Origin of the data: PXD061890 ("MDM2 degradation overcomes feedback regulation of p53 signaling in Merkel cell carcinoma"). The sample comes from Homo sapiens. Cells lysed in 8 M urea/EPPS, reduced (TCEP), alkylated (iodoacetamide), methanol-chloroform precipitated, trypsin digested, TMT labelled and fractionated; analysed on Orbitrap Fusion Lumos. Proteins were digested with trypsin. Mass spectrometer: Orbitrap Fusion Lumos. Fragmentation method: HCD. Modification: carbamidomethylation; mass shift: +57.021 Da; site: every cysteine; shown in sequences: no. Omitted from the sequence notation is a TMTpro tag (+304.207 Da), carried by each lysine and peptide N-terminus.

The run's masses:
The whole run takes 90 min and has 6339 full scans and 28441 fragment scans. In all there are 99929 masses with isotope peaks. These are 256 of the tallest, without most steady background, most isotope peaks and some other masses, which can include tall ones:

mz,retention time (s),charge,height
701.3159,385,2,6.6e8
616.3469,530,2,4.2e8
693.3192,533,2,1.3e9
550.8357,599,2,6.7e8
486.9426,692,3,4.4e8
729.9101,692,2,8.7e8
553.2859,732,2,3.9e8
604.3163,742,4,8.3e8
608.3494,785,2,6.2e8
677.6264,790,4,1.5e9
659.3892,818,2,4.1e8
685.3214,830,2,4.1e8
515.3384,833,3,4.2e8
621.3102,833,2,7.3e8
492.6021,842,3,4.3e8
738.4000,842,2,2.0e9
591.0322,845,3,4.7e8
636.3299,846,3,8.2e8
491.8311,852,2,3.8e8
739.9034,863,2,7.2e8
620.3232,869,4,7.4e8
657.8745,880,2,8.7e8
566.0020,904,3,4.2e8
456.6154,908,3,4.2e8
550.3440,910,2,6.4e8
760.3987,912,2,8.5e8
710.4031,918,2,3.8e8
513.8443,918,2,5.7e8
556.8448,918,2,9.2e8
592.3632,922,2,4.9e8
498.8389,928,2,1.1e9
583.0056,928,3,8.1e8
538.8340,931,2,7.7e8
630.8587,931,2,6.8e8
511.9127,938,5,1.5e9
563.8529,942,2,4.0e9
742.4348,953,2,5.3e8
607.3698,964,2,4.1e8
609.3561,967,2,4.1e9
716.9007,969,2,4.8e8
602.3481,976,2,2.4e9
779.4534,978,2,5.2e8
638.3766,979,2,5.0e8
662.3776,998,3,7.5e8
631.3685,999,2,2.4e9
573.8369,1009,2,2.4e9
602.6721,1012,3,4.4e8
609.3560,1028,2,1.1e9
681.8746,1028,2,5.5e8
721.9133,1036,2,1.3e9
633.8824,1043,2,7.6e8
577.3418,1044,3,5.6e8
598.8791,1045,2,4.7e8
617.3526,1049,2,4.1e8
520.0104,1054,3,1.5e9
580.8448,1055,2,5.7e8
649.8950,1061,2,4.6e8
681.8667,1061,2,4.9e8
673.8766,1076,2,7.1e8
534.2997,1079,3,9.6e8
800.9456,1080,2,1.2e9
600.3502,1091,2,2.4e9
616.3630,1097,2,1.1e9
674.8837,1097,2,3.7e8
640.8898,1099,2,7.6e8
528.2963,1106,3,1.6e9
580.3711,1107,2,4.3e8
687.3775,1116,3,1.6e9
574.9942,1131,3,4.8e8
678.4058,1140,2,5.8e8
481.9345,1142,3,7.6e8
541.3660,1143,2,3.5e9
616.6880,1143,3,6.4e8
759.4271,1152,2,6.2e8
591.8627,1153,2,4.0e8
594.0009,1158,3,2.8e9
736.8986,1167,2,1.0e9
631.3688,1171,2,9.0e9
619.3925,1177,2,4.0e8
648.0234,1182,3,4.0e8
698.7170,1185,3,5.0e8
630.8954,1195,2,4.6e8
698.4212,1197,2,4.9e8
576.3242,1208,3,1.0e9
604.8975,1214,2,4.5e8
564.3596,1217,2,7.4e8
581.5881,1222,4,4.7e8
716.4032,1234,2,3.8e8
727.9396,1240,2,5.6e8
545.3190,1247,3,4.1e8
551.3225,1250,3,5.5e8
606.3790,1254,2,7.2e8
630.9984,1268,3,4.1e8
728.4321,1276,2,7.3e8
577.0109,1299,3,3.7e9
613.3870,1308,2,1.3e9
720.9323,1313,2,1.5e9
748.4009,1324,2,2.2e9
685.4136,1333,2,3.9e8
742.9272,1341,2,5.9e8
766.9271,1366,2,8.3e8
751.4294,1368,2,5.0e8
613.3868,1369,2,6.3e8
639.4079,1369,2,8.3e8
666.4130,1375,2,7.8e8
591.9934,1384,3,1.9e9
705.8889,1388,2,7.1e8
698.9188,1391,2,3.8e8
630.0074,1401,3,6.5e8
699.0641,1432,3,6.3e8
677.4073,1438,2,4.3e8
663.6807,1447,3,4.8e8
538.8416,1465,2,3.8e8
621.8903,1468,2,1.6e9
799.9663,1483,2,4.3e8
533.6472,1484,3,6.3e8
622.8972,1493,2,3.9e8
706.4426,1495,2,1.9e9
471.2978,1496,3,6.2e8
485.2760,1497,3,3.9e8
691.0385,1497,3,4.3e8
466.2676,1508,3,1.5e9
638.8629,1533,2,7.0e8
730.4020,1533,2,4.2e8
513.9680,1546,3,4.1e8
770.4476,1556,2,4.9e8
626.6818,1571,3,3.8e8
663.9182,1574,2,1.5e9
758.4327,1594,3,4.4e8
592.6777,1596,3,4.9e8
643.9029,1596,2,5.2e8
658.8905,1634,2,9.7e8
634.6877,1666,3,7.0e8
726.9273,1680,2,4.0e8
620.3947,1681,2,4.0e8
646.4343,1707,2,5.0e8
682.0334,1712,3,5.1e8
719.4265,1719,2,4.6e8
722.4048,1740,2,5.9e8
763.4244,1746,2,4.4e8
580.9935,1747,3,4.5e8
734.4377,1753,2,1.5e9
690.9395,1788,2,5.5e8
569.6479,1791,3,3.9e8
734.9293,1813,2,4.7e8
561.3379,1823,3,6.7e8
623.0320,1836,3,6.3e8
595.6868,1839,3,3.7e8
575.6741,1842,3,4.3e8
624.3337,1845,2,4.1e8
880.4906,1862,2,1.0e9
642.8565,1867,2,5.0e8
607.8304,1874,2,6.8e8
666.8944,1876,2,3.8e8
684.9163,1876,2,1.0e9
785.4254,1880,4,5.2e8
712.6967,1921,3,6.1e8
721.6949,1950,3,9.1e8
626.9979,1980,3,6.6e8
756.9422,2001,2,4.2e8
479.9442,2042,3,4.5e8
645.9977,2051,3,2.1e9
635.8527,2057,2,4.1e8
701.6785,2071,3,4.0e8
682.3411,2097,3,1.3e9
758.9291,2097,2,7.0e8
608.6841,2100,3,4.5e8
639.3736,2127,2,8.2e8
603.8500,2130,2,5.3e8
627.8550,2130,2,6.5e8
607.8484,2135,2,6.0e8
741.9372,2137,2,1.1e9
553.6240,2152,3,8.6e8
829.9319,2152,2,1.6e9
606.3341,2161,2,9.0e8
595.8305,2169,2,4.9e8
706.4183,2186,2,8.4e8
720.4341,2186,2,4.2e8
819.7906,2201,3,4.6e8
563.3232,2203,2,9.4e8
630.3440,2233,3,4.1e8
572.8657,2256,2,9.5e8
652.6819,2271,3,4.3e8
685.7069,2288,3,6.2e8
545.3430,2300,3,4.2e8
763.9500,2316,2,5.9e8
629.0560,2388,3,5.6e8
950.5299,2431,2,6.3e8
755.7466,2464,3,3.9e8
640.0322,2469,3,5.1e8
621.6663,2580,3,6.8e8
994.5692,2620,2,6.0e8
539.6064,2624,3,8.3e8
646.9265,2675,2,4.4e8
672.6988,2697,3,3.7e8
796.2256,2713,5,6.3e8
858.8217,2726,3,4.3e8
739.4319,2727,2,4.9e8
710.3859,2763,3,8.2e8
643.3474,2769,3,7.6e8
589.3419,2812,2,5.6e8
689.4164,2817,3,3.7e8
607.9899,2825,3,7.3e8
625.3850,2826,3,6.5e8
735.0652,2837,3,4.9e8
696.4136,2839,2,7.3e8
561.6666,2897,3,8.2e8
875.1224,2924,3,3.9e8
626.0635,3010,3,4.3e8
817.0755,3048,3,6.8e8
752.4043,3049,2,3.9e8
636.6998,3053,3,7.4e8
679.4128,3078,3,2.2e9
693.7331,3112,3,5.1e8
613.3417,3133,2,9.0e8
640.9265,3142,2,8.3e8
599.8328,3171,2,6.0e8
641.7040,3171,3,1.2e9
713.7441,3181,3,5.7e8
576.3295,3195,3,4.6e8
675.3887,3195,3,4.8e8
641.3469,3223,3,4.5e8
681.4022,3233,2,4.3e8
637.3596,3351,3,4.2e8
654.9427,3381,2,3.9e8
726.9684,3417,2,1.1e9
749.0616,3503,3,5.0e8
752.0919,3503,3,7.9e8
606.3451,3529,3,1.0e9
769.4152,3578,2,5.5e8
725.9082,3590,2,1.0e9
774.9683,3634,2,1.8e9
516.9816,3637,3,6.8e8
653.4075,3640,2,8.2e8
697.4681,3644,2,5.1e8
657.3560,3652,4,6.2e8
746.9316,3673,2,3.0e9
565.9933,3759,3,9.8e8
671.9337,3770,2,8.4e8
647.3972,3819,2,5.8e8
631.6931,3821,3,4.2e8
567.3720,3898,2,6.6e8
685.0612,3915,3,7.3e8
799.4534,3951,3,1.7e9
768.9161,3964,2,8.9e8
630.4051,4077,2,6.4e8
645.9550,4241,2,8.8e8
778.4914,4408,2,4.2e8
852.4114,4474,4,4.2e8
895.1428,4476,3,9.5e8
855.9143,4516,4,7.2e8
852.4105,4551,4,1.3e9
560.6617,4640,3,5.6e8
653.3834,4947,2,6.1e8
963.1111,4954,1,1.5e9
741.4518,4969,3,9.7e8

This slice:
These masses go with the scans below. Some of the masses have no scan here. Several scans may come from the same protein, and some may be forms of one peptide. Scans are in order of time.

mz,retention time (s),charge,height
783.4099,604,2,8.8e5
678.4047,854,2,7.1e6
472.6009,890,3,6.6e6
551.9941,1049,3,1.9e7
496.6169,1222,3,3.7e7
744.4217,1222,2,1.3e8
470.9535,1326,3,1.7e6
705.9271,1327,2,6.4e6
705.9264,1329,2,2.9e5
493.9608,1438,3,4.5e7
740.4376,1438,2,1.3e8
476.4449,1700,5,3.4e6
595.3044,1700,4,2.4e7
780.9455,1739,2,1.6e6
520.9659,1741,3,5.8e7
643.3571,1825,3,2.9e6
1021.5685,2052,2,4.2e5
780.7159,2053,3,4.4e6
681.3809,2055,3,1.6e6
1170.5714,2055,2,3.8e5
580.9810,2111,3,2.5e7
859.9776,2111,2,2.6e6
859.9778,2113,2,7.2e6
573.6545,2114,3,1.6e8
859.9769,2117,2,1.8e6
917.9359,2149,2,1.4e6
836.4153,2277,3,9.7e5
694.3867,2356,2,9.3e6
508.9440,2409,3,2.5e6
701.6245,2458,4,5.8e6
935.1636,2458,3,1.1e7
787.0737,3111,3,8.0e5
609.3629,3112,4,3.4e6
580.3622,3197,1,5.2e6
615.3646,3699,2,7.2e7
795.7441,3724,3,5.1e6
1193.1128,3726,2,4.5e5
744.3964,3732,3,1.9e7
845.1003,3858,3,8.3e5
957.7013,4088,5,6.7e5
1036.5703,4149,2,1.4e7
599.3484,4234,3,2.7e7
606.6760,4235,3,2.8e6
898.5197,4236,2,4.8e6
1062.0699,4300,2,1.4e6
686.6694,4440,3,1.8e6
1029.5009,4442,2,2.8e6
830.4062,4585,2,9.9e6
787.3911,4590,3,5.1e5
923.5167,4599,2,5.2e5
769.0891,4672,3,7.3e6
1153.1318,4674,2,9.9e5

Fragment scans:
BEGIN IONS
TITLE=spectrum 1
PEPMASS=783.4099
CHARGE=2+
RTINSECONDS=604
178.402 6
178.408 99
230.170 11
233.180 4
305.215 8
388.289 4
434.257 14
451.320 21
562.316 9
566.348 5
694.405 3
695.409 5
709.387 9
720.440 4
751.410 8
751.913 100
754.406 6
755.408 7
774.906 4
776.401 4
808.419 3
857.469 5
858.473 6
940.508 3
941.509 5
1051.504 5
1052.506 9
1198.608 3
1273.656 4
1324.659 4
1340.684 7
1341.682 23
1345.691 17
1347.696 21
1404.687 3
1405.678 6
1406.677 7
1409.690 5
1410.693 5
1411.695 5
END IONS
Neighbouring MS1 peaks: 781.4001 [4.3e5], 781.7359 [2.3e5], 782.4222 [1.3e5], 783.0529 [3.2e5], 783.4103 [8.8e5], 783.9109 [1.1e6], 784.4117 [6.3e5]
Rank 1: EQM[+15.9949]YQDK
Estimated probability: 90%
Alternative assignments: n/a
Ion assignments: 305.215 tag ion | 434.257 b1 | 451.320 y1 | 562.316 b2 | 566.348 y2 | 694.405 y3 | 751.410 p-CH4SO^2 | 808.419 b4-CH4SO | 857.469 y4 | 940.508 y5-CH4SO | 1051.504 b6-CH4SO

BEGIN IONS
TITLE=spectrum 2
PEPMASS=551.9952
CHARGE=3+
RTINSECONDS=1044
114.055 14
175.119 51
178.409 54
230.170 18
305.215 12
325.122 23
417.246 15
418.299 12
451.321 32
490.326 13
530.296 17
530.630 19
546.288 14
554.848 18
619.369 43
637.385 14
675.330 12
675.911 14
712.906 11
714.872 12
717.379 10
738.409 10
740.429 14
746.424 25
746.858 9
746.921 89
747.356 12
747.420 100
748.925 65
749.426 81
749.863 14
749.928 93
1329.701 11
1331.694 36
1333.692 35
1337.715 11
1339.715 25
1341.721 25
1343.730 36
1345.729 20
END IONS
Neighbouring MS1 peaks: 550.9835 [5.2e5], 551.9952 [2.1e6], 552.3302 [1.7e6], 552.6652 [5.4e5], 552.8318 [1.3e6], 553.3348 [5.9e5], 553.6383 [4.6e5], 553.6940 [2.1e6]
Rank 1: LEKEELER
Estimated probability: 55%
Alternative assignments: LKEEEIER (20%); LKEEELER (20%)
Ion assignments (top candidate): 175.119 y1 | 305.215 tag ion | 417.246 y3 | 418.299 b1 | 490.326 b3^2 | 546.288 y4 | 554.848 b4^2 | 619.369 b5^2 | 675.330 y5 | 675.911 b6^2 | 740.429 b7^2

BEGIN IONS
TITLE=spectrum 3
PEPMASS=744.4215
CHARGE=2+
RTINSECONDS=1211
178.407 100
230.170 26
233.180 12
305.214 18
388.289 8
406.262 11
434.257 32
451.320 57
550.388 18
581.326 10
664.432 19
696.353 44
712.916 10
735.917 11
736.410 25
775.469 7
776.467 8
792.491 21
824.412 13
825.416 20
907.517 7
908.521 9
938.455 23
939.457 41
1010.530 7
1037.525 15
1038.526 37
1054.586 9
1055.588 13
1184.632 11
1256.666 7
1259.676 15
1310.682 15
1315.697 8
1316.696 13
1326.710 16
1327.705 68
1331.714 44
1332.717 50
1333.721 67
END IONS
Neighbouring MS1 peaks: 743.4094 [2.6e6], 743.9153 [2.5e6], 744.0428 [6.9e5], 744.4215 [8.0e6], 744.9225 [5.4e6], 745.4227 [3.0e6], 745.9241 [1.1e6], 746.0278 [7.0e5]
Rank 1: EFDQNVK
Estimated probability: 99%
Alternative assignments: n/a
Ion assignments: 305.214 tag ion | 406.262 a1 | 434.257 b1 | 451.320 y1 | 550.388 y2 | 581.326 b2 | 664.432 y3 | 696.353 b3 | 775.469 y4-NH3 | 792.491 y4 | 824.412 b4 | 907.517 y5 | 938.455 b5 | 1037.525 b6 | 1054.586 y6

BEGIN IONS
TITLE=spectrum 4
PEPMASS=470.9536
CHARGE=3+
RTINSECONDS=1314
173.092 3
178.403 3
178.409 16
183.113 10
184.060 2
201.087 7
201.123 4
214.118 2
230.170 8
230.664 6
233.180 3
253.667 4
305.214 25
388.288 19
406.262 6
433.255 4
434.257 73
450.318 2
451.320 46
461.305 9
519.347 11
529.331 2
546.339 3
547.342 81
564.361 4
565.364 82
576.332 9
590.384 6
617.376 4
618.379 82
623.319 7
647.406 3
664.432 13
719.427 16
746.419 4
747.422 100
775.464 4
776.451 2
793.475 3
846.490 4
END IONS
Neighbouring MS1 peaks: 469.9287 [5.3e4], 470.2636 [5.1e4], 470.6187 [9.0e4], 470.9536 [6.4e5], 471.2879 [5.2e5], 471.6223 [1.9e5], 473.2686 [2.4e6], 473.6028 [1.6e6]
Rank 1: EIAEVNK
Estimated probability: 99%
Alternative assignments: n/a
Ion assignments: 173.092 internal AE-CO | 201.087 internal AE | 214.118 internal VN | 305.214 tag ion | 406.262 a1 | 434.257 b1 | 451.320 y1 | 519.347 a2 | 529.331 b2-H2O | 547.342 b2 | 565.364 y2 | 590.384 a3 | 618.379 b3 | 647.406 y3-NH3 | 664.432 y3 | 719.427 a4 | 747.422 b4 | 775.464 y4-H2O | 776.451 y4-NH3 | 793.475 y4 | 846.490 b5

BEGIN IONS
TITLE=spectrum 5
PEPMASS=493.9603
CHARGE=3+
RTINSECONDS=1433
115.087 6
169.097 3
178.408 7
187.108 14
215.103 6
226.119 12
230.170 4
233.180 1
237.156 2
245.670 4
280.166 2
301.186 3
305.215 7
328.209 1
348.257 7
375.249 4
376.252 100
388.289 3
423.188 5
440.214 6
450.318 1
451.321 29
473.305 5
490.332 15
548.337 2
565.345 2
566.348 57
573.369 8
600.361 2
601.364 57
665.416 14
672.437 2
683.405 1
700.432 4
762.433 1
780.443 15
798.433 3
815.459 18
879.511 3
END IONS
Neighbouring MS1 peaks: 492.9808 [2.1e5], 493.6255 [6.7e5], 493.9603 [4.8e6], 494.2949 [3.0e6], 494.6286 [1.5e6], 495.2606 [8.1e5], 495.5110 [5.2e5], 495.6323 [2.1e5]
Rank 1: APQVDVDK
Estimated probability: 99%
Alternative assignments: n/a
Ion assignments: 187.108 internal VD-CO | 215.103 internal VD | 226.119 internal PQ | 305.215 tag ion | 348.257 a1 | 376.252 b1 | 440.214 internal PQVD | 451.321 y1 | 473.305 b2 | 548.337 y2-H2O | 566.348 y2 | 573.369 a3 | 601.364 b3 | 665.416 y3 | 672.437 a4 | 683.405 b4-NH3 | 700.432 b4 | 762.433 y4-H2O | 780.443 y4 | 798.433 b5-NH3 | 815.459 b5 | 879.511 y5

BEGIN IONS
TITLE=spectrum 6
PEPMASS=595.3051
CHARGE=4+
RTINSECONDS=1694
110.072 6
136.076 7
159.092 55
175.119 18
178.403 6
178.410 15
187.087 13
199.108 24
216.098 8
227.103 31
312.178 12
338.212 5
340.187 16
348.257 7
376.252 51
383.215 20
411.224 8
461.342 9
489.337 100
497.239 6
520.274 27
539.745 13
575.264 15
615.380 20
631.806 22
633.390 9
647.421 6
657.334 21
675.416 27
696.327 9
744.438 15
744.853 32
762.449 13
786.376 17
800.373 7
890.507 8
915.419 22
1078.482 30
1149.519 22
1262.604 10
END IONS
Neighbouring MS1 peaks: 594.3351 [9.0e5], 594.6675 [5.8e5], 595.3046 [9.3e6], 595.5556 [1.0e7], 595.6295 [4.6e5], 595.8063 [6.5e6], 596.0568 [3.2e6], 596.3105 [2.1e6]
Rank 1: AIWSQPELAYEEHHAHR
Estimated probability: 99%
Alternative assignments: n/a
Ion assignments: 110.072 imm H | 136.076 imm Y | 159.092 imm W | 175.119 y1 | 199.108 internal PE-CO | 216.098 internal SQ | 227.103 internal PE | 312.178 y2 | 340.187 internal PEL | 348.257 a1 | 376.252 b1 | 383.215 y3 | 411.224 internal PELA | 461.342 a2 | 489.337 b2 | 520.274 y4 | 539.745 y8^2 | 575.264 y9^2 | 631.806 y10^2 | 647.421 a3 | 657.334 y5 | 675.416 b3 | 696.327 y11^2 | 744.438 b4-H2O | 744.853 y12^2 | 762.449 b4 | 786.376 y6 | 800.373 y13-NH3^2 | 890.507 b5 | 915.419 y7 | 1078.482 y8 | 1149.519 y9 | 1262.604 y10

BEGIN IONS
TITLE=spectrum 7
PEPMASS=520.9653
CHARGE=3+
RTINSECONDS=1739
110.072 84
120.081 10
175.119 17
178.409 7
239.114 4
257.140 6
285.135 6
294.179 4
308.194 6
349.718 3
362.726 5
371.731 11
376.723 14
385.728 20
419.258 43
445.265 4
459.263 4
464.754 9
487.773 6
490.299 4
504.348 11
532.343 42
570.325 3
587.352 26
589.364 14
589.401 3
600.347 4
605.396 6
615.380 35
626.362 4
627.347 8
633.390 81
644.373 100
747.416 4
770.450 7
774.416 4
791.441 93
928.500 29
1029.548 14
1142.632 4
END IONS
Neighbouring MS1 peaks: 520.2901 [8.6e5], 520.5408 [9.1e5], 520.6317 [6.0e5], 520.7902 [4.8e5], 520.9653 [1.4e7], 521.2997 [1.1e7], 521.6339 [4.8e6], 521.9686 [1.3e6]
Rank 1: NITHFGPTTLR
Estimated probability: 99%
Alternative assignments: n/a
Ion assignments: 110.072 imm H | 120.081 imm F | 175.119 y1 | 239.114 internal TH | 257.140 internal HF-CO | 285.135 internal HF | 294.179 y5^2 | 376.723 b4-H2O^2 | 385.728 b4^2 | 419.258 b1 | 459.263 b5^2 | 464.754 y8^2 | 487.773 b6^2 | 490.299 y4 | 504.348 a2 | 532.343 b2 | 570.325 y5-NH3 | 587.352 y5 | 605.396 a3 | 615.380 b3-H2O | 626.362 y6-H2O | 627.347 y6-NH3 | 633.390 b3 | 644.373 y6 | 770.450 b4 | 774.416 y7-NH3 | 791.441 y7 | 928.500 y8 | 1029.548 y9 | 1142.632 y10

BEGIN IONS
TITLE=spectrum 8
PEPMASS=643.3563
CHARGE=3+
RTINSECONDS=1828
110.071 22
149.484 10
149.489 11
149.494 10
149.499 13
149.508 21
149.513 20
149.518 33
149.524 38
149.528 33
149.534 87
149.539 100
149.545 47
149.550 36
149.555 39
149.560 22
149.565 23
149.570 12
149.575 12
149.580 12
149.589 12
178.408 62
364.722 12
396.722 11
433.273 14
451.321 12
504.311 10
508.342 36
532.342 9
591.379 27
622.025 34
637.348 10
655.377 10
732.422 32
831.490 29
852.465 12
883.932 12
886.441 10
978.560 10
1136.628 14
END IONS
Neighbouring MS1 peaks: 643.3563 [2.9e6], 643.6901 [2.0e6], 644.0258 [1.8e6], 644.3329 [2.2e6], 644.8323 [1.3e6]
Rank 1: no confident match

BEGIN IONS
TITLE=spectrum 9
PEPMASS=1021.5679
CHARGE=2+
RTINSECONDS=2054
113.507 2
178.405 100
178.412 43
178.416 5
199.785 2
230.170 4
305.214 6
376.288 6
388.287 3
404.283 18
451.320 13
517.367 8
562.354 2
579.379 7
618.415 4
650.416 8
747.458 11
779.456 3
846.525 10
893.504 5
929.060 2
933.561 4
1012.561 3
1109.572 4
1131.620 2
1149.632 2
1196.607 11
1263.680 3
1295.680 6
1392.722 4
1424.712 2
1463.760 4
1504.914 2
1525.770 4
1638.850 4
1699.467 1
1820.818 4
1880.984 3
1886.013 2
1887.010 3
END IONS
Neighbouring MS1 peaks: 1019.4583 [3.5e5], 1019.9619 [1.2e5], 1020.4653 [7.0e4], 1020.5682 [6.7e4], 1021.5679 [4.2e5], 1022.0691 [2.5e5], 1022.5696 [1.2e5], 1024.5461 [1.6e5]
Rank 1: VLTEVSSENEAQK
Estimated probability: 99%
Alternative assignments: n/a
Ion assignments: 305.214 tag ion | 376.288 a1 | 404.283 b1 | 451.320 y1 | 517.367 b2 | 562.354 y2-NH3 | 579.379 y2 | 618.415 b3 | 650.416 y3 | 747.458 b4 | 779.456 y4 | 846.525 b5 | 893.504 y5 | 933.561 b6 | 1012.561 p-H2O^2 | 1109.572 y7 | 1131.620 b8-H2O | 1149.632 b8 | 1196.607 y8 | 1263.680 b9 | 1295.680 y9 | 1392.722 b10 | 1424.712 y10 | 1463.760 b11 | 1525.770 y11 | 1638.850 y12

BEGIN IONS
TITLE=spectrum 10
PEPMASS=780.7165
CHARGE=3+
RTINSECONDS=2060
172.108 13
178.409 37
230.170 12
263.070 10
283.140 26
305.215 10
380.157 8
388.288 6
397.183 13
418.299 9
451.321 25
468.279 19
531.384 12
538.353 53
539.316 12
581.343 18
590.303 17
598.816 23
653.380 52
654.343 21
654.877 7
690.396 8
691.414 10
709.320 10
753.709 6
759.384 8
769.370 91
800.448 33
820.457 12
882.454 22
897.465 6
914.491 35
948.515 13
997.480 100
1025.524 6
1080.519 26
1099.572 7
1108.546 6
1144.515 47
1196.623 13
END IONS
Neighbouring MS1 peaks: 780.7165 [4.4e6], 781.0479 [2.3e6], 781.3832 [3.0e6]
Rank 1: YADDIDM[+15.9949]PGQNFDSK
Estimated probability: 99%
Alternative assignments: n/a
Ion assignments: 263.070 internal DM[+15.9949] | 283.140 internal PGQ | 305.215 tag ion | 397.183 internal PGQN | 451.321 y1 | 468.279 b1 | 538.353 y2 | 539.316 b2 | 590.303 y8-NH3^2 | 598.816 y8^2 | 653.380 y3 | 654.343 b3 | 759.384 p-CH4SO^3 | 769.370 b4 | 800.448 y4 | 882.454 b5 | 897.465 y5-NH3 | 914.491 y5 | 997.480 b6 | 1025.524 y6-NH3 | 1080.519 b7-CH4SO | 1099.572 y7 | 1144.515 b7 | 1196.623 y8

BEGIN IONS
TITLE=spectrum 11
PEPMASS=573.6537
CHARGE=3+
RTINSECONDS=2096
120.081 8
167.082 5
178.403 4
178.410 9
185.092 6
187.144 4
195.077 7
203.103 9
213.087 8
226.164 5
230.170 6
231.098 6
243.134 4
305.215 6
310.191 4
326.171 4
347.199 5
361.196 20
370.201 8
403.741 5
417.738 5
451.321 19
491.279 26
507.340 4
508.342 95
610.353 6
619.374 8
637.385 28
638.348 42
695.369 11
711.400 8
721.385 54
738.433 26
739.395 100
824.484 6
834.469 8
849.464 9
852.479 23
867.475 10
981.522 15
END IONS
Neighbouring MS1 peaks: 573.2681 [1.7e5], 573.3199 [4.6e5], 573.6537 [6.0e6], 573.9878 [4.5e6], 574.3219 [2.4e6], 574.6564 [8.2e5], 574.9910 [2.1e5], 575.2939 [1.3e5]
Rank 1: GEFTIETEGK
Estimated probability: 99%
Alternative assignments: n/a
Ion assignments: 120.081 imm F | 203.103 internal ET-CO | 213.087 internal ET-H2O | 226.164 y1^2 | 231.098 internal ET | 243.134 internal IE | 305.215 tag ion | 310.191 y3-H2O^2 | 451.321 y1 | 491.279 b2 | 508.342 y2 | 610.353 a3 | 619.374 y3-H2O | 637.385 y3 | 638.348 b3 | 711.400 a4 | 721.385 b4-H2O | 738.433 y4 | 739.395 b4 | 824.484 a5 | 834.469 b5-H2O | 849.464 y5-H2O | 852.479 b5 | 867.475 y5 | 981.522 b6

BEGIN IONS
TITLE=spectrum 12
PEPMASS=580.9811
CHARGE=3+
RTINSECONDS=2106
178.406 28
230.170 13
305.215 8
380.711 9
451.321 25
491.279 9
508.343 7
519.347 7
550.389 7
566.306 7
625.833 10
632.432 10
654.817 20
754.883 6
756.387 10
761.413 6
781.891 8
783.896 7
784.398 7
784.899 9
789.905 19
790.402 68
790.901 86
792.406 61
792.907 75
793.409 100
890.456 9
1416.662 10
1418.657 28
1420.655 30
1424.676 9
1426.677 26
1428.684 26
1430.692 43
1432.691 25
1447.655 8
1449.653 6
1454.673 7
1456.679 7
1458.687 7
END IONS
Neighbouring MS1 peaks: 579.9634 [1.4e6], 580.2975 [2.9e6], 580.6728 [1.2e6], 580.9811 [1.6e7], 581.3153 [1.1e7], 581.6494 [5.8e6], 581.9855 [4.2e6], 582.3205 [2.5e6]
Rank 1: GEFTIETEGK plus a sodium ion in place of a proton (+21.982 Da), site not determined
Estimated probability: 30%
Alternative assignments: n/a
Ion assignments: 305.215 tag ion | 380.711 y4^2 | 451.321 y1 | 491.279 b2 | 508.343 y2 | 625.833 y8^2

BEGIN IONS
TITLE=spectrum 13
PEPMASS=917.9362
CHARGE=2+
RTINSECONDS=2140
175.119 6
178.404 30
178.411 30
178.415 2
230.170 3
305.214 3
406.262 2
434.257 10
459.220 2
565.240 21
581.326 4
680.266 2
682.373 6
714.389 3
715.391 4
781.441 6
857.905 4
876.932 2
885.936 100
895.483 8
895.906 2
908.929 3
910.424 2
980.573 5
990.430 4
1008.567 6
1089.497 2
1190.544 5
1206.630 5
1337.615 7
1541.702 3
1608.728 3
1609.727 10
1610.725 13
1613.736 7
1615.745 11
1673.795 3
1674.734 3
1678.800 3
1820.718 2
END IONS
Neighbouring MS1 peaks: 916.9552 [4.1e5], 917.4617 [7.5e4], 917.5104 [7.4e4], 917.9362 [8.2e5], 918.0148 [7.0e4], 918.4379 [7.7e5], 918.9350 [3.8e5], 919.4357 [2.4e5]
Rank 1: EFTVNIM[+15.9949]DTCER
Estimated probability: 99%
Alternative assignments: n/a
Ion assignments: 175.119 y1 | 305.214 tag ion | 406.262 a1 | 434.257 b1 | 565.240 y4 | 581.326 b2 | 680.266 y5 | 682.373 b3 | 781.441 b4 | 885.936 p-CH4SO^2 | 895.483 b5 | 908.929 p-H2O^2 | 980.573 a6 | 990.430 y8-CH4SO | 1008.567 b6 | 1089.497 y9-CH4SO | 1190.544 y10-CH4SO | 1206.630 b8-CH4SO | 1337.615 y11-CH4SO

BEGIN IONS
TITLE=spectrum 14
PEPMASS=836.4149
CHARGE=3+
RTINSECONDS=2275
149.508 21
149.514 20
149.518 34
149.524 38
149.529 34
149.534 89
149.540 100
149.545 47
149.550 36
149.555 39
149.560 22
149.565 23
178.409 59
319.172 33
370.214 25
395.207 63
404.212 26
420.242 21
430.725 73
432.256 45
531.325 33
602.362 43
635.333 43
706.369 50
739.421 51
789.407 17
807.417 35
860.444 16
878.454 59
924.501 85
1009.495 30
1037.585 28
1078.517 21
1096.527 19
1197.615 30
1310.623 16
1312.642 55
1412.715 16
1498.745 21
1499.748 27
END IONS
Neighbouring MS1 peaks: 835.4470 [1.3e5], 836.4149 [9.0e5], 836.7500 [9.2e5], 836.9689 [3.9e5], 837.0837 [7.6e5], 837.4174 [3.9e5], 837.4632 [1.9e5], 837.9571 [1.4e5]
Rank 1: DSQATAMSVDCLGQHAVLSGR
Estimated probability: 99%
Alternative assignments: n/a
Ion assignments: 319.172 y3 | 370.214 y7^2 | 420.242 b1 | 432.256 y4 | 531.325 y5 | 602.362 y6 | 635.333 b3 | 706.369 b4 | 739.421 y7 | 789.407 b5-H2O | 807.417 b5 | 860.444 b6-H2O | 878.454 b6 | 924.501 y9 | 1009.495 b7 | 1037.585 y10 | 1078.517 b8-H2O | 1096.527 b8 | 1197.615 y11 | 1310.623 b10 | 1312.642 y12 | 1498.745 y14 | 1499.748 y14 M+1

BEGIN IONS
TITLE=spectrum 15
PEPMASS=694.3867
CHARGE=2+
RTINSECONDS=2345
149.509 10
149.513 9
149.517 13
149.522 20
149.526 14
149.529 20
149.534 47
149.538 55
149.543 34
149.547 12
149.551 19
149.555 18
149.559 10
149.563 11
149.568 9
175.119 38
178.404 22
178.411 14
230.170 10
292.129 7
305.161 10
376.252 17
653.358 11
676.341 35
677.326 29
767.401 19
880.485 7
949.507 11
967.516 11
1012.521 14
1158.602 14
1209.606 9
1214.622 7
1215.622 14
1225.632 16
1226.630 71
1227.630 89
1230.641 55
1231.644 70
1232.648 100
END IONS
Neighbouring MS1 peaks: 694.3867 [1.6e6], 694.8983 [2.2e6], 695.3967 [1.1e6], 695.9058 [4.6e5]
Rank 1: AYNNLSVFR
Estimated probability: 90%
Alternative assignments: n/a
Ion assignments: 175.119 y1 | 305.161 y2-NH3 | 376.252 b1 | 653.358 b3 | 767.401 b4 | 880.485 b5 | 949.507 b6-H2O | 967.516 b6 | 1012.521 y8

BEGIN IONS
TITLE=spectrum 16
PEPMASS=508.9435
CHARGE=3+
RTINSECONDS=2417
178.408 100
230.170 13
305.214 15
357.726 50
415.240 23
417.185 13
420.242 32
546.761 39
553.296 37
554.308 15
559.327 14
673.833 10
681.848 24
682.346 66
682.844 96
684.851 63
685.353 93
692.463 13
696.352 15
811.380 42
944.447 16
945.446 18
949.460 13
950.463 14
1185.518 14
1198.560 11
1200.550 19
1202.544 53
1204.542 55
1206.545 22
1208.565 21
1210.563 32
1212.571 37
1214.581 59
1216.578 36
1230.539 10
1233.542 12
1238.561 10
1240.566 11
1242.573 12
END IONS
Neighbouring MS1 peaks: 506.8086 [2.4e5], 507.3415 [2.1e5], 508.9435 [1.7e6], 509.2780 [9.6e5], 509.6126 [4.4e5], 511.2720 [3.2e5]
Rank 1: none found

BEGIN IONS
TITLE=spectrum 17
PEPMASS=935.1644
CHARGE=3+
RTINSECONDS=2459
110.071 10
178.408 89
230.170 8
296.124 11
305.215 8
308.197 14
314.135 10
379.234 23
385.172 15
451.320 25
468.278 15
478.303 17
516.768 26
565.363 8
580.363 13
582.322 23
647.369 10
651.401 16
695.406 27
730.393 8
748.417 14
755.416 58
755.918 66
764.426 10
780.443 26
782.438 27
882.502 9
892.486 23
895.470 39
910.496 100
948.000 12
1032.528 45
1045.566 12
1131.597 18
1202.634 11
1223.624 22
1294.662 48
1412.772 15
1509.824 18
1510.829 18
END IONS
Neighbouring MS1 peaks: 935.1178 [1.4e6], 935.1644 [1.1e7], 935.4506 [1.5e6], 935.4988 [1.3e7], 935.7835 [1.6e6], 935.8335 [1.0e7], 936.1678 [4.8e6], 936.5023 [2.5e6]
Rank 1: YNLSQPSEAPPLAVHDEAEK
Estimated probability: 99%
Alternative assignments: n/a
Ion assignments: 110.071 imm H | 296.124 internal PSE-H2O | 305.215 tag ion | 308.197 internal PPL | 314.135 internal PSE | 379.234 internal APPL | 385.172 internal PSEA | 451.320 y1 | 468.278 b1 | 478.303 internal PPLAV | 516.768 y6^2 | 580.363 y2 | 582.322 b2 | 651.401 y3 | 695.406 b3 | 755.416 y11^2 | 755.918 y11^2 M+1 | 764.426 b4-H2O | 780.443 y4 | 782.438 b4 | 882.502 a5 | 892.486 b5-H2O | 895.470 y5 | 910.496 b5 | 1032.528 y6 | 1131.597 y7 | 1202.634 y8 | 1223.624 b8 | 1294.662 b9 | 1412.772 y10 | 1509.824 y11 | 1510.829 y11 M+1

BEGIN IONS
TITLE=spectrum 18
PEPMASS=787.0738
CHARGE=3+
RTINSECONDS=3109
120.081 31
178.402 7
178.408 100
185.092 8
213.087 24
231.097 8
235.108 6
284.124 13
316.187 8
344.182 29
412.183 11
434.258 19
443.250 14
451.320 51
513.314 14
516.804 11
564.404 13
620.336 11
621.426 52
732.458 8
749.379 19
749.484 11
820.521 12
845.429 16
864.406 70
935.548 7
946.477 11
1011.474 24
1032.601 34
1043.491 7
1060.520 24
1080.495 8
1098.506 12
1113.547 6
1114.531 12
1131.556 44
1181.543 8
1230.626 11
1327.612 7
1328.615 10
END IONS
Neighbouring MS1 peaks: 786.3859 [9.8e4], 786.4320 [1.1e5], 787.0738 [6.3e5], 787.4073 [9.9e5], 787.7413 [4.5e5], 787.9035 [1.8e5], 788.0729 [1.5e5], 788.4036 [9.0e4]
Rank 1: EWEDFSTQPDAQGLK
Estimated probability: 99%
Alternative assignments: n/a
Ion assignments: 120.081 imm F | 185.092 internal PD-CO | 213.087 internal PD | 235.108 internal FS | 284.124 internal PDA | 412.183 internal QPDA | 434.258 b1 | 451.320 y1 | 516.804 y7^2 | 564.404 y2 | 620.336 b2 | 621.426 y3 | 732.458 y4-NH3 | 749.379 b3 | 749.484 y4 | 820.521 y5 | 864.406 b4 | 935.548 y6 | 1011.474 b5 | 1032.601 y7 | 1080.495 b6-H2O | 1098.506 b6 | 1181.543 b7-H2O | 1327.612 b8 | 1328.615 b8 M+1

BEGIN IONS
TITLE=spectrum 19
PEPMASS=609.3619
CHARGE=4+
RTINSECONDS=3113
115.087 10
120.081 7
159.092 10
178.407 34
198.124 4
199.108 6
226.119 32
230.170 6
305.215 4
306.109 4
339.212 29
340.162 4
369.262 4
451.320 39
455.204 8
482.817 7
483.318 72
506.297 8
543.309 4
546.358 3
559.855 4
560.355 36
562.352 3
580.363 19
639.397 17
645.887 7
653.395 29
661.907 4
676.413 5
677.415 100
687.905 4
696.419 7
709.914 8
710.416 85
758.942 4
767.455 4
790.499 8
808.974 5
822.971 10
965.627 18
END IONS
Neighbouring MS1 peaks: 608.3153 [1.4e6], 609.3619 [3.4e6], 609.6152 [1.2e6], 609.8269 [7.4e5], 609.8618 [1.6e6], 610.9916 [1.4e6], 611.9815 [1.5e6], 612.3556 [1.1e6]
Rank 1: KLDPGWNPQIPEK
Estimated probability: 99%
Alternative assignments: n/a
Ion assignments: 159.092 imm W | 198.124 internal PQ-CO | 226.119 internal PQ | 305.215 tag ion | 339.212 y3^2 | 340.162 internal NPQ | 369.262 b1^2 | 451.320 y1 | 455.204 internal PGWN | 483.318 b3^2 | 560.355 b5^2 | 562.352 y2-H2O | 580.363 y2 | 653.395 b6^2 | 677.415 y3 | 710.416 b7^2 | 758.942 b8^2 | 790.499 y4 | 822.971 b9^2 | 965.627 b3

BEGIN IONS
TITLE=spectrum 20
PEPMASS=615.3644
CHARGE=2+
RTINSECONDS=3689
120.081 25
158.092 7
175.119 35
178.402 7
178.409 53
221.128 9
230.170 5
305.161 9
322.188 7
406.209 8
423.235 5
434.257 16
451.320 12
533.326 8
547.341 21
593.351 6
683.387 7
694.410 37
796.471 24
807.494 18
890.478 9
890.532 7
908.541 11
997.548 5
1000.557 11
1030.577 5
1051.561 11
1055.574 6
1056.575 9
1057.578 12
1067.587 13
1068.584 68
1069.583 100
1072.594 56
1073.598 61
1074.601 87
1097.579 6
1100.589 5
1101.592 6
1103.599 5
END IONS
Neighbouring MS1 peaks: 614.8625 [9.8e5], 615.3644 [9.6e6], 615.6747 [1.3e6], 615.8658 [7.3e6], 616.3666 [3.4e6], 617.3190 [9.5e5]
Rank 1: EIFITFR
Estimated probability: 99%
Alternative assignments: n/a
Ion assignments: 120.081 imm F | 158.092 y1-NH3 | 175.119 y1 | 305.161 y2-NH3 | 322.188 y2 | 406.209 y3-NH3 | 423.235 y3 | 434.257 b1 | 547.341 b2 | 683.387 y5 | 694.410 b3 | 796.471 y6 | 807.494 b4 | 890.532 b5-H2O | 908.541 b5

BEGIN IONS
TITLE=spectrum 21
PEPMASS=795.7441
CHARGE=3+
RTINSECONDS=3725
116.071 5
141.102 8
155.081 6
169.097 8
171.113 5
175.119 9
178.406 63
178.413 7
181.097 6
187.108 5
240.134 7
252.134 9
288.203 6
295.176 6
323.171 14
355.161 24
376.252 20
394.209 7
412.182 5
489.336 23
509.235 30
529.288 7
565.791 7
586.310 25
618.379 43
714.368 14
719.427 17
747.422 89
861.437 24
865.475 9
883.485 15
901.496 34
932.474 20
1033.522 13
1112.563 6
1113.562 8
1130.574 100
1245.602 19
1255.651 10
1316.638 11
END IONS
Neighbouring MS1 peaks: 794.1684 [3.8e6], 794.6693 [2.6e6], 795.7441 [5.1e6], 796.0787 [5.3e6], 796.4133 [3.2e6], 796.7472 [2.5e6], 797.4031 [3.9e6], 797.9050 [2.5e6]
Rank 1: ALEEPGPAADPTAFQGPWAR
Estimated probability: 99%
Alternative assignments: n/a
Ion assignments: 141.102 internal PA-CO | 155.081 internal PG | 169.097 internal PA | 175.119 y1 | 240.134 internal PAA | 252.134 internal PGP | 323.171 internal PGPA | 355.161 internal PAAD | 376.252 b1 | 394.209 internal PGPAA | 489.336 b2 | 509.235 internal PGPAAD | 529.288 y4 | 565.791 y10^2 | 586.310 y5 | 618.379 b3 | 714.368 y6 | 719.427 a4 | 747.422 b4 | 861.437 y7 | 883.485 b6-H2O | 901.496 b6 | 932.474 y8 | 1033.522 y9 | 1112.563 y10-H2O | 1113.562 y10-H2O M+1 | 1130.574 y10 | 1245.602 y11 | 1255.651 b10 | 1316.638 y12

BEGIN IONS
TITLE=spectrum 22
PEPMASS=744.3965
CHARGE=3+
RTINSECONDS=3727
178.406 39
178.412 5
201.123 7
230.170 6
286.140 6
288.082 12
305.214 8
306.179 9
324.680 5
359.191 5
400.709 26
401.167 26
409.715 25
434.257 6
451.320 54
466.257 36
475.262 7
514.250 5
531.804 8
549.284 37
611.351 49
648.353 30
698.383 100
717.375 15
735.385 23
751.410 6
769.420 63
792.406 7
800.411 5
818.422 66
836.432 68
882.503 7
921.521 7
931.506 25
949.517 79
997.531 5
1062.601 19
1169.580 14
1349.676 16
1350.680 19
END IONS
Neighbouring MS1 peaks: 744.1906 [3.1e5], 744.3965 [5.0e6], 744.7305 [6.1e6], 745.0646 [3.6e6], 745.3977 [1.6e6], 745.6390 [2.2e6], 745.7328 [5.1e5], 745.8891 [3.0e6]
Rank 1: EDVSTLIGDDLASCK
Estimated probability: 99%
Alternative assignments: n/a
Ion assignments: 286.140 internal IGD | 288.082 internal GDD | 305.214 tag ion | 306.179 y2^2 | 401.167 internal IGDD | 434.257 b1 | 451.320 y1 | 549.284 b2 | 611.351 y2 | 648.353 b3 | 698.383 y3 | 717.375 b4-H2O | 735.385 b4 | 751.410 y4-H2O | 769.420 y4 | 818.422 b5-H2O | 836.432 b5 | 882.503 y5 | 921.521 a6 | 931.506 b6-H2O | 949.517 b6 | 997.531 y6 | 1062.601 b7 | 1169.580 y8 | 1349.676 b10 | 1350.680 b10 M+1

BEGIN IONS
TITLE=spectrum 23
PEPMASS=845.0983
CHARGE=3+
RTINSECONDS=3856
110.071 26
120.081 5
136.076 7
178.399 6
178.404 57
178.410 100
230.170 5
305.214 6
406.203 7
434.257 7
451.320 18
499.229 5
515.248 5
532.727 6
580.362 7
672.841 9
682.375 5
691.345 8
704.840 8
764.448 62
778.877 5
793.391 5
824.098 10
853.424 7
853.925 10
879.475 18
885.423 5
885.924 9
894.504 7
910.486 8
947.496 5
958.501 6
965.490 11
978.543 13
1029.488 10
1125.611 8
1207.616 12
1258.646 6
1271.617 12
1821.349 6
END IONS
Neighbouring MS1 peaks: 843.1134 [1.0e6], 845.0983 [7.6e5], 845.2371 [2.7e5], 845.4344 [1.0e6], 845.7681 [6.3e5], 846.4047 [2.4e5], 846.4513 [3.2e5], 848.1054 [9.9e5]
Rank 1: EFTM[+15.9949]AEIEHFVDPSEK
Estimated probability: 99%
Alternative assignments: n/a
Ion assignments: 110.071 imm H | 120.081 imm F | 305.214 tag ion | 434.257 b1 | 451.320 y1 | 499.229 internal HFVD | 580.362 y2 | 682.375 b3 | 704.840 b9^2 | 764.448 y4 | 879.475 y5 | 885.423 b12^2 | 885.924 b12^2 M+1 | 965.490 b6-CH4SO | 978.543 y6 | 1029.488 b6 | 1125.611 y7 | 1207.616 b8-CH4SO | 1271.617 b8

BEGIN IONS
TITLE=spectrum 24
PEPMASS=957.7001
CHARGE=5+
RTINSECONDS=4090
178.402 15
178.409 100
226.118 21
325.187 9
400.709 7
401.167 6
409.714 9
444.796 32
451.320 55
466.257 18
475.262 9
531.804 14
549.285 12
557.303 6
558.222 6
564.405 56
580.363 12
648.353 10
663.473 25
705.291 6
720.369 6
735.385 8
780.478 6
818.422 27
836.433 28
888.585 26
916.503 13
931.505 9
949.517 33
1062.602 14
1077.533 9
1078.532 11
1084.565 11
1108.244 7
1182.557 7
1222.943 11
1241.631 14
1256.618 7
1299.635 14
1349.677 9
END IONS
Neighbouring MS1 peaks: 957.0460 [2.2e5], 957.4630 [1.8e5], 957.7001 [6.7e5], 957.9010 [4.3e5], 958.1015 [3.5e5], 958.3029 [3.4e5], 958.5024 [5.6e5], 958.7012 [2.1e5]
Against scan 22, this peptide measures about 2553.30 Da heavier. Recurring here: that scan's b2, b3, b4, b5, b6, b7, b10 and y1.
Rank 1: EDVSTLIGDDLASCKDETDESSKEETEPQVLK
Estimated probability: 90%
Alternative assignments: n/a
Ion assignments: 226.118 internal PQ | 325.187 internal PQV | 401.167 internal IGDD | 444.796 y5^2 | 451.320 y1 | 549.285 b2 | 564.405 y2 | 648.353 b3 | 663.473 y3 | 735.385 b4 | 818.422 b5-H2O | 836.433 b5 | 888.585 y5 | 931.505 b6-H2O | 949.517 b6 | 1062.602 b7 | 1084.565 y20^3 | 1108.244 y21^3 | 1222.943 b25^3 | 1241.631 y25^3 | 1256.618 b26^3 | 1299.635 b27^3 | 1349.677 b10

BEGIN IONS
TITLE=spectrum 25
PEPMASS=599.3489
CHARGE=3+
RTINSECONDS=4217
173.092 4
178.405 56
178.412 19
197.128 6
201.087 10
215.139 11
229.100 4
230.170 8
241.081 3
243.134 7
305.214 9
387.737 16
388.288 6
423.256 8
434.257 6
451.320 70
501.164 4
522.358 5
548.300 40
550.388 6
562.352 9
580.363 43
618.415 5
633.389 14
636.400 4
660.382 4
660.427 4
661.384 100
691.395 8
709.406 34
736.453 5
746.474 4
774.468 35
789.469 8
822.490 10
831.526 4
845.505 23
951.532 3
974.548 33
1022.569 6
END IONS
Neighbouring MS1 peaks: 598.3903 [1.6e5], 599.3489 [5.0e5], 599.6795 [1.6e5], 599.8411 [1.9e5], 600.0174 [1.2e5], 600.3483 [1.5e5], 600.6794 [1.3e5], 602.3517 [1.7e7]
Rank 1: ENLIAELEEK
Estimated probability: 99%
Alternative assignments: n/a
Ion assignments: 173.092 internal AE-CO | 201.087 internal AE | 215.139 internal EL-CO | 243.134 internal EL | 305.214 tag ion | 434.257 b1 | 451.320 y1 | 548.300 b2 | 562.352 y2-H2O | 580.363 y2 | 633.389 a3 | 661.384 b3 | 691.395 y3-H2O | 709.406 y3 | 746.474 a4 | 774.468 b4 | 822.490 y4 | 845.505 b5 | 951.532 y5 | 974.548 b6 | 1022.569 y6

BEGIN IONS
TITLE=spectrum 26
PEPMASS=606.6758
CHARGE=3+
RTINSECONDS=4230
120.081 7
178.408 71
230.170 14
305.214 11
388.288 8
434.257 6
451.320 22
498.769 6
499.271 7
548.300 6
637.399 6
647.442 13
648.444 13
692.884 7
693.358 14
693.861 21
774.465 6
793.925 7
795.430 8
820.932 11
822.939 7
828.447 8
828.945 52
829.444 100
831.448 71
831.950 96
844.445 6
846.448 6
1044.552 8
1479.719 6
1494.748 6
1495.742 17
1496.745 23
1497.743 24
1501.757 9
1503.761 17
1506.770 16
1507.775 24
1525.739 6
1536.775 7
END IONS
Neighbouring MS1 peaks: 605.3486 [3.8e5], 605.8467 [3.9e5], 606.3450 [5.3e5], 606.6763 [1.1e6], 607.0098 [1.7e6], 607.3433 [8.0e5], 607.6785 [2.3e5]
Rank 1: ENLIAELEEK, carrying a sodium ion in place of a proton (+21.982 Da) at an undetermined site
Estimated probability: 40%
Alternative assignments: n/a
Ion assignments: 305.214 tag ion | 434.257 b1 | 451.320 y1 | 548.300 b2 | 692.884 y9^2 | 774.465 b4 | 1044.552 y6

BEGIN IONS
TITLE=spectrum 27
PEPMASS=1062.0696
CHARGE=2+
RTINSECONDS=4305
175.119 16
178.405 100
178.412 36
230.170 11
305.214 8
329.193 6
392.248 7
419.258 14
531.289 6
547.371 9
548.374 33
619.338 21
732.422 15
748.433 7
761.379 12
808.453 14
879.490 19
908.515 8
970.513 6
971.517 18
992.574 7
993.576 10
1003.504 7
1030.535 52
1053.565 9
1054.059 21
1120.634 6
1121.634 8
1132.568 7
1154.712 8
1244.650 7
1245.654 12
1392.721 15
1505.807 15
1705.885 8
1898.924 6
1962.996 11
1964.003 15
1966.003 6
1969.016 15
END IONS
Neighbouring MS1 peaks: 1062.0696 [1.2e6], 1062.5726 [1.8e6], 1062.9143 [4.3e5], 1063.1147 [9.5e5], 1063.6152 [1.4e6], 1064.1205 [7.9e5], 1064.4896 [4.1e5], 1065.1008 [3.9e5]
Rank 1: NAELFLQLETEQVER
Estimated probability: 99%
Alternative assignments: n/a
Ion assignments: 175.119 y1 | 305.214 tag ion | 419.258 b1 | 531.289 y4 | 619.338 b3 | 732.422 b4 | 761.379 y6 | 879.490 b5 | 992.574 b6 | 1003.504 y8 | 1053.565 p-NH3^2 | 1054.059 p-NH3^2 M+1 | 1120.634 b7 | 1121.634 b7 M+1 | 1244.650 y10

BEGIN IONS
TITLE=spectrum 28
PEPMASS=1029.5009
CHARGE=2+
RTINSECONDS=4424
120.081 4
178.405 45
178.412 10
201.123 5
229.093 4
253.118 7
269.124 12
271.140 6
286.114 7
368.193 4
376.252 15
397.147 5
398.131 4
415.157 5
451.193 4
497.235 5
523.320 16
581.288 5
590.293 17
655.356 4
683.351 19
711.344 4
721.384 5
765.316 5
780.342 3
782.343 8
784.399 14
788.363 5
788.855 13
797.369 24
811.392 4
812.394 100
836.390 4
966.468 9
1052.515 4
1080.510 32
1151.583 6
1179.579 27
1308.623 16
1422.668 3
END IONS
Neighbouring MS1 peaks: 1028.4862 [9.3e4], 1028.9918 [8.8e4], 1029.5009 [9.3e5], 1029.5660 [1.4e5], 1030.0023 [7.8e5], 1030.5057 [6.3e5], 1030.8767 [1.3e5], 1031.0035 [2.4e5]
Rank 1: AFCEPGNVENNGVLSF
Estimated probability: 99%
Alternative assignments: n/a
Ion assignments: 120.081 imm F | 201.123 internal LS | 229.093 internal NN | 253.118 y2 | 269.124 internal PGN | 271.140 internal GNV | 286.114 internal NNG | 368.193 internal PGNV | 376.252 b1 | 415.157 internal ENNG | 497.235 internal PGNVE | 523.320 b2 | 655.356 a3 | 683.351 b3 | 784.399 a4 | 812.394 b4 | 966.468 b6 | 1052.515 a7 | 1080.510 b7 | 1151.583 a8 | 1179.579 b8 | 1308.623 b9 | 1422.668 b10

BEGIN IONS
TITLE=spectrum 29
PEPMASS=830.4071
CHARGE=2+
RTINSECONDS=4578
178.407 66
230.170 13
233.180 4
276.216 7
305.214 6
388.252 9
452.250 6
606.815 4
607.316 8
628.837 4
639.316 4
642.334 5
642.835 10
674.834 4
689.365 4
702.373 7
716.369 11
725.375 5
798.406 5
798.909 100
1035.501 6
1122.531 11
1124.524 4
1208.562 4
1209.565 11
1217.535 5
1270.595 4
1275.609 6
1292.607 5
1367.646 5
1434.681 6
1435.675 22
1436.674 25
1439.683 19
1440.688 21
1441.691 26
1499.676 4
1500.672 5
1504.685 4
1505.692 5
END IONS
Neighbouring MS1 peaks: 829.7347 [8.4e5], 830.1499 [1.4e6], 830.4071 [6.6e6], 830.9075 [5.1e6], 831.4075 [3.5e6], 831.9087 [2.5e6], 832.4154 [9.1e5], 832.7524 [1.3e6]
Rank 1: unassigned

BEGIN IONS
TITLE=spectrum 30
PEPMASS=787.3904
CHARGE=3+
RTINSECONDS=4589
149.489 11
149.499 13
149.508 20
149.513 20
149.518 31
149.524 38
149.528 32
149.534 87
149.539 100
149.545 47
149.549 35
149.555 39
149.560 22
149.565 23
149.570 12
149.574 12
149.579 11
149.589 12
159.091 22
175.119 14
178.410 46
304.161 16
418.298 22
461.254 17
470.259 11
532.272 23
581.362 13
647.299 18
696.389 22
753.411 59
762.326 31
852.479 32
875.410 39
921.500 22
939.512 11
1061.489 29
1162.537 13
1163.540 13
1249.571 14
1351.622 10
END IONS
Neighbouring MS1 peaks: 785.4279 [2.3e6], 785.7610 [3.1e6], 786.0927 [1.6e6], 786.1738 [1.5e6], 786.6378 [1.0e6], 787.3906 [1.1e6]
Rank 1: LYDGVSATSTWLDDVEER
Estimated probability: 99%
Alternative assignments: n/a
Ion assignments: 159.091 imm W | 175.119 y1 | 304.161 y2 | 418.298 b1 | 532.272 y4 | 581.362 b2 | 647.299 y5 | 696.389 b3 | 753.411 b4 | 762.326 y6 | 852.479 b5 | 875.410 y7 | 921.500 b6-H2O | 939.512 b6 | 1061.489 y8 | 1162.537 y9 | 1163.540 y9 M+1 | 1249.571 y10

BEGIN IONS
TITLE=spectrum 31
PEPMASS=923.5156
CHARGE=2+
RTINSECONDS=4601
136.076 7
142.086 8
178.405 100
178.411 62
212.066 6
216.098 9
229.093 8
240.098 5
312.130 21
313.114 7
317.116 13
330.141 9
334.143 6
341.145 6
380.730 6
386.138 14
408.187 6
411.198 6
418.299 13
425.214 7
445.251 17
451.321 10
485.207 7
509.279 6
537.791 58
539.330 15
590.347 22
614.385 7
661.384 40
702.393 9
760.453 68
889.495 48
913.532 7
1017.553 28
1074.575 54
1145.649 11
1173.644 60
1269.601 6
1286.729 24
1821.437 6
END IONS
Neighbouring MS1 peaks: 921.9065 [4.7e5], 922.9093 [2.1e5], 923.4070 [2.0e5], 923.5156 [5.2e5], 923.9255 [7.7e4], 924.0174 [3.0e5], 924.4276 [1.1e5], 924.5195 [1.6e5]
Rank 1: LGDAVEQGVINNTVL
Estimated probability: 99%
Alternative assignments: n/a
Ion assignments: 216.098 internal NT | 229.093 internal NN | 312.130 internal NNT-H2O | 330.141 internal NNT | 418.299 b1 | 590.347 b3 | 661.384 b4 | 760.453 b5 | 889.495 b6 | 1017.553 b7 | 1074.575 b8 | 1145.649 a9 | 1173.644 b9 | 1286.729 b10

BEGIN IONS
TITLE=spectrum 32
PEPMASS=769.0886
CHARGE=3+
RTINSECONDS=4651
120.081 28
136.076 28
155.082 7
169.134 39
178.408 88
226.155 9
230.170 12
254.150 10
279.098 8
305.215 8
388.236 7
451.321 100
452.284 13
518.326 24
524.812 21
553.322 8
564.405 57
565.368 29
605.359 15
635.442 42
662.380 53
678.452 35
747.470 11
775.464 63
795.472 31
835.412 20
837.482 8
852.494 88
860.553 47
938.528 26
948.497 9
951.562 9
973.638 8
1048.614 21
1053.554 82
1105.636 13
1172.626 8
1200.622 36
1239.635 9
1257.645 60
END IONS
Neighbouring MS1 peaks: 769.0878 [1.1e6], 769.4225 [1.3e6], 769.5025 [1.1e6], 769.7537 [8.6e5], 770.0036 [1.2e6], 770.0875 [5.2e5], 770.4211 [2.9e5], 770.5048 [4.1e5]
Rank 1: GGVSGLYDFGPVGCALK
Estimated probability: 99%
Alternative assignments: n/a
Ion assignments: 120.081 imm F | 136.076 imm Y | 155.082 internal GP | 254.150 internal GPV | 279.098 internal YD | 305.215 tag ion | 451.321 y1 | 518.326 b3 | 524.812 y7^2 | 553.322 y8^2 | 564.405 y2 | 605.359 b4 | 635.442 y3 | 662.380 b5 | 747.470 a6 | 775.464 b6 | 795.472 y4 | 852.494 y5 | 938.528 b7 | 951.562 y6 | 1048.614 y7 | 1053.554 b8 | 1105.636 y8 | 1172.626 a9 | 1200.622 b9 | 1239.635 b10-H2O | 1257.645 b10

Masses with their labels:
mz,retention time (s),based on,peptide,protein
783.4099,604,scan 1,EQM[+15.9949]YQDK,SUDS3
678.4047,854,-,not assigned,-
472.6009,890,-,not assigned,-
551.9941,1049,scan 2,LEKEELER (uncertain),-
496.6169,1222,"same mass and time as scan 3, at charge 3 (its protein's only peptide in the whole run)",EFDQNVK,CHORDC1 (rests on one peptide)
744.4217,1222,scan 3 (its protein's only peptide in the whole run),EFDQNVK,CHORDC1 (rests on one peptide)
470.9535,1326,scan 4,EIAEVNK,MED30
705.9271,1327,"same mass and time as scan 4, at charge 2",EIAEVNK,MED30
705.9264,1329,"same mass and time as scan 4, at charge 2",EIAEVNK,MED30
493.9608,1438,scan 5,APQVDVDK,GARS1
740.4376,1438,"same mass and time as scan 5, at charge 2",APQVDVDK,GARS1
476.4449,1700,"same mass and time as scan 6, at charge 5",AIWSQPELAYEEHHAHR,PM20D2
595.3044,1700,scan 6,AIWSQPELAYEEHHAHR,PM20D2
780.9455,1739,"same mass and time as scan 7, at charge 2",NITHFGPTTLR,THUMPD3
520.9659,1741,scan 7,NITHFGPTTLR,THUMPD3
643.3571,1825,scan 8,not assigned,-
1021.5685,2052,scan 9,VLTEVSSENEAQK,SYNE1
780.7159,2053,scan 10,YADDIDM[+15.9949]PGQNFDSK,SLU7
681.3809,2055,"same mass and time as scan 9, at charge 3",VLTEVSSENEAQK,SYNE1
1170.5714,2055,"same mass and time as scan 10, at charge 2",YADDIDM[+15.9949]PGQNFDSK,SLU7
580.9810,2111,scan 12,"GEFTIETEGK, carrying a sodium ion in place of a proton (+21.982 Da) at an undetermined site (only a guess)","GARS1, if the peptide is right"
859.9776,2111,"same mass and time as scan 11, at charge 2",GEFTIETEGK,GARS1
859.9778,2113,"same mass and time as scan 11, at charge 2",GEFTIETEGK,GARS1
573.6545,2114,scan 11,GEFTIETEGK,GARS1
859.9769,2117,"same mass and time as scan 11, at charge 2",GEFTIETEGK,GARS1
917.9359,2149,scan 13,EFTVNIM[+15.9949]DTCER,DNAJA3
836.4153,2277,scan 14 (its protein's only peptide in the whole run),DSQATAMSVDCLGQHAVLSGR,WDR59 (rests on one peptide)
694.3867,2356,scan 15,AYNNLSVFR,PM20D2
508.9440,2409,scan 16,not assigned,-
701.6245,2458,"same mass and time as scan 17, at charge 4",YNLSQPSEAPPLAVHDEAEK,RFX1
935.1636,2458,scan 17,YNLSQPSEAPPLAVHDEAEK,RFX1
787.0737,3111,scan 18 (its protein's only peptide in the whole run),EWEDFSTQPDAQGLK,ANGEL1 (rests on one peptide)
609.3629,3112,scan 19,KLDPGWNPQIPEK,ACBD6
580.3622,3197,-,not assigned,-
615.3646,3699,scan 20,EIFITFR,DNAJA3
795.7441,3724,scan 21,ALEEPGPAADPTAFQGPWAR,DNAAF5
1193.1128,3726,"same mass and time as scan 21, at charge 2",ALEEPGPAADPTAFQGPWAR,DNAAF5
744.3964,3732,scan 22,EDVSTLIGDDLASCK,THUMPD3
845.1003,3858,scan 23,EFTM[+15.9949]AEIEHFVDPSEK,GARS1
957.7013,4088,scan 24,EDVSTLIGDDLASCKDETDESSKEETEPQVLK,THUMPD3
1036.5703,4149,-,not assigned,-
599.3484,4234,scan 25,ENLIAELEEK,SUDS3
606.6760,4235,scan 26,ENLIAELEEK with a sodium ion in place of a proton (+21.982 Da) (unlocalised) (only a guess),"SUDS3, if the peptide is right"
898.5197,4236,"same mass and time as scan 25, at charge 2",ENLIAELEEK,SUDS3
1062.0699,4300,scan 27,NAELFLQLETEQVER,SUDS3
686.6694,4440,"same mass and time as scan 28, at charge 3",AFCEPGNVENNGVLSF,YARS1
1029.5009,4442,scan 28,AFCEPGNVENNGVLSF,YARS1
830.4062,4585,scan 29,not assigned,-
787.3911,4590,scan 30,LYDGVSATSTWLDDVEER,SYNE1
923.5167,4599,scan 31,LGDAVEQGVINNTVL,GARS1
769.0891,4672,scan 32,GGVSGLYDFGPVGCALK,GARS1
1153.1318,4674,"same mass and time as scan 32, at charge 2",GGVSGLYDFGPVGCALK,GARS1

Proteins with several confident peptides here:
- Scans 1, 25 and 27: 3 peptides of Sin3 histone deacetylase corepressor complex component SDS3 (SUDS3, Q9H7L9). These scans cover residues 70-76, 112-126 and 148-157 of its 328 residues. Scan 26 may belong here too.
- Scans 5, 11, 23, 31 and 32: 5 peptides of Glycine--tRNA ligase (GARS1, P41250). These scans cover residues 86-93, 142-158, 345-360, 392-406 and 538-547 of its 739 residues. Scan 12 may belong here too.
- Scans 6 and 15: 2 peptides of Xaa-Arg dipeptidase (PM20D2, Q8IYS1). These scans cover residues 44-60 and 234-242 of its 436 residues.
- Scans 7, 22 and 24: 3 peptides of tRNA (guanine(6)-N(2))-methyltransferase THUMP3 (THUMPD3, Q9BV44). These scans cover residues 195-226 and 294-304 of its 507 residues.
- Scans 9 and 30: 2 peptides of Nesprin-1 (SYNE1, Q8NF91). These scans cover residues 1190-1202 and 6383-6400 of its 8797 residues.
- Scans 13 and 20: 2 peptides of DnaJ homolog subfamily A member 3, mitochondrial (DNAJA3, Q96EY1). These scans cover residues 227-238 and 326-332 of its 480 residues.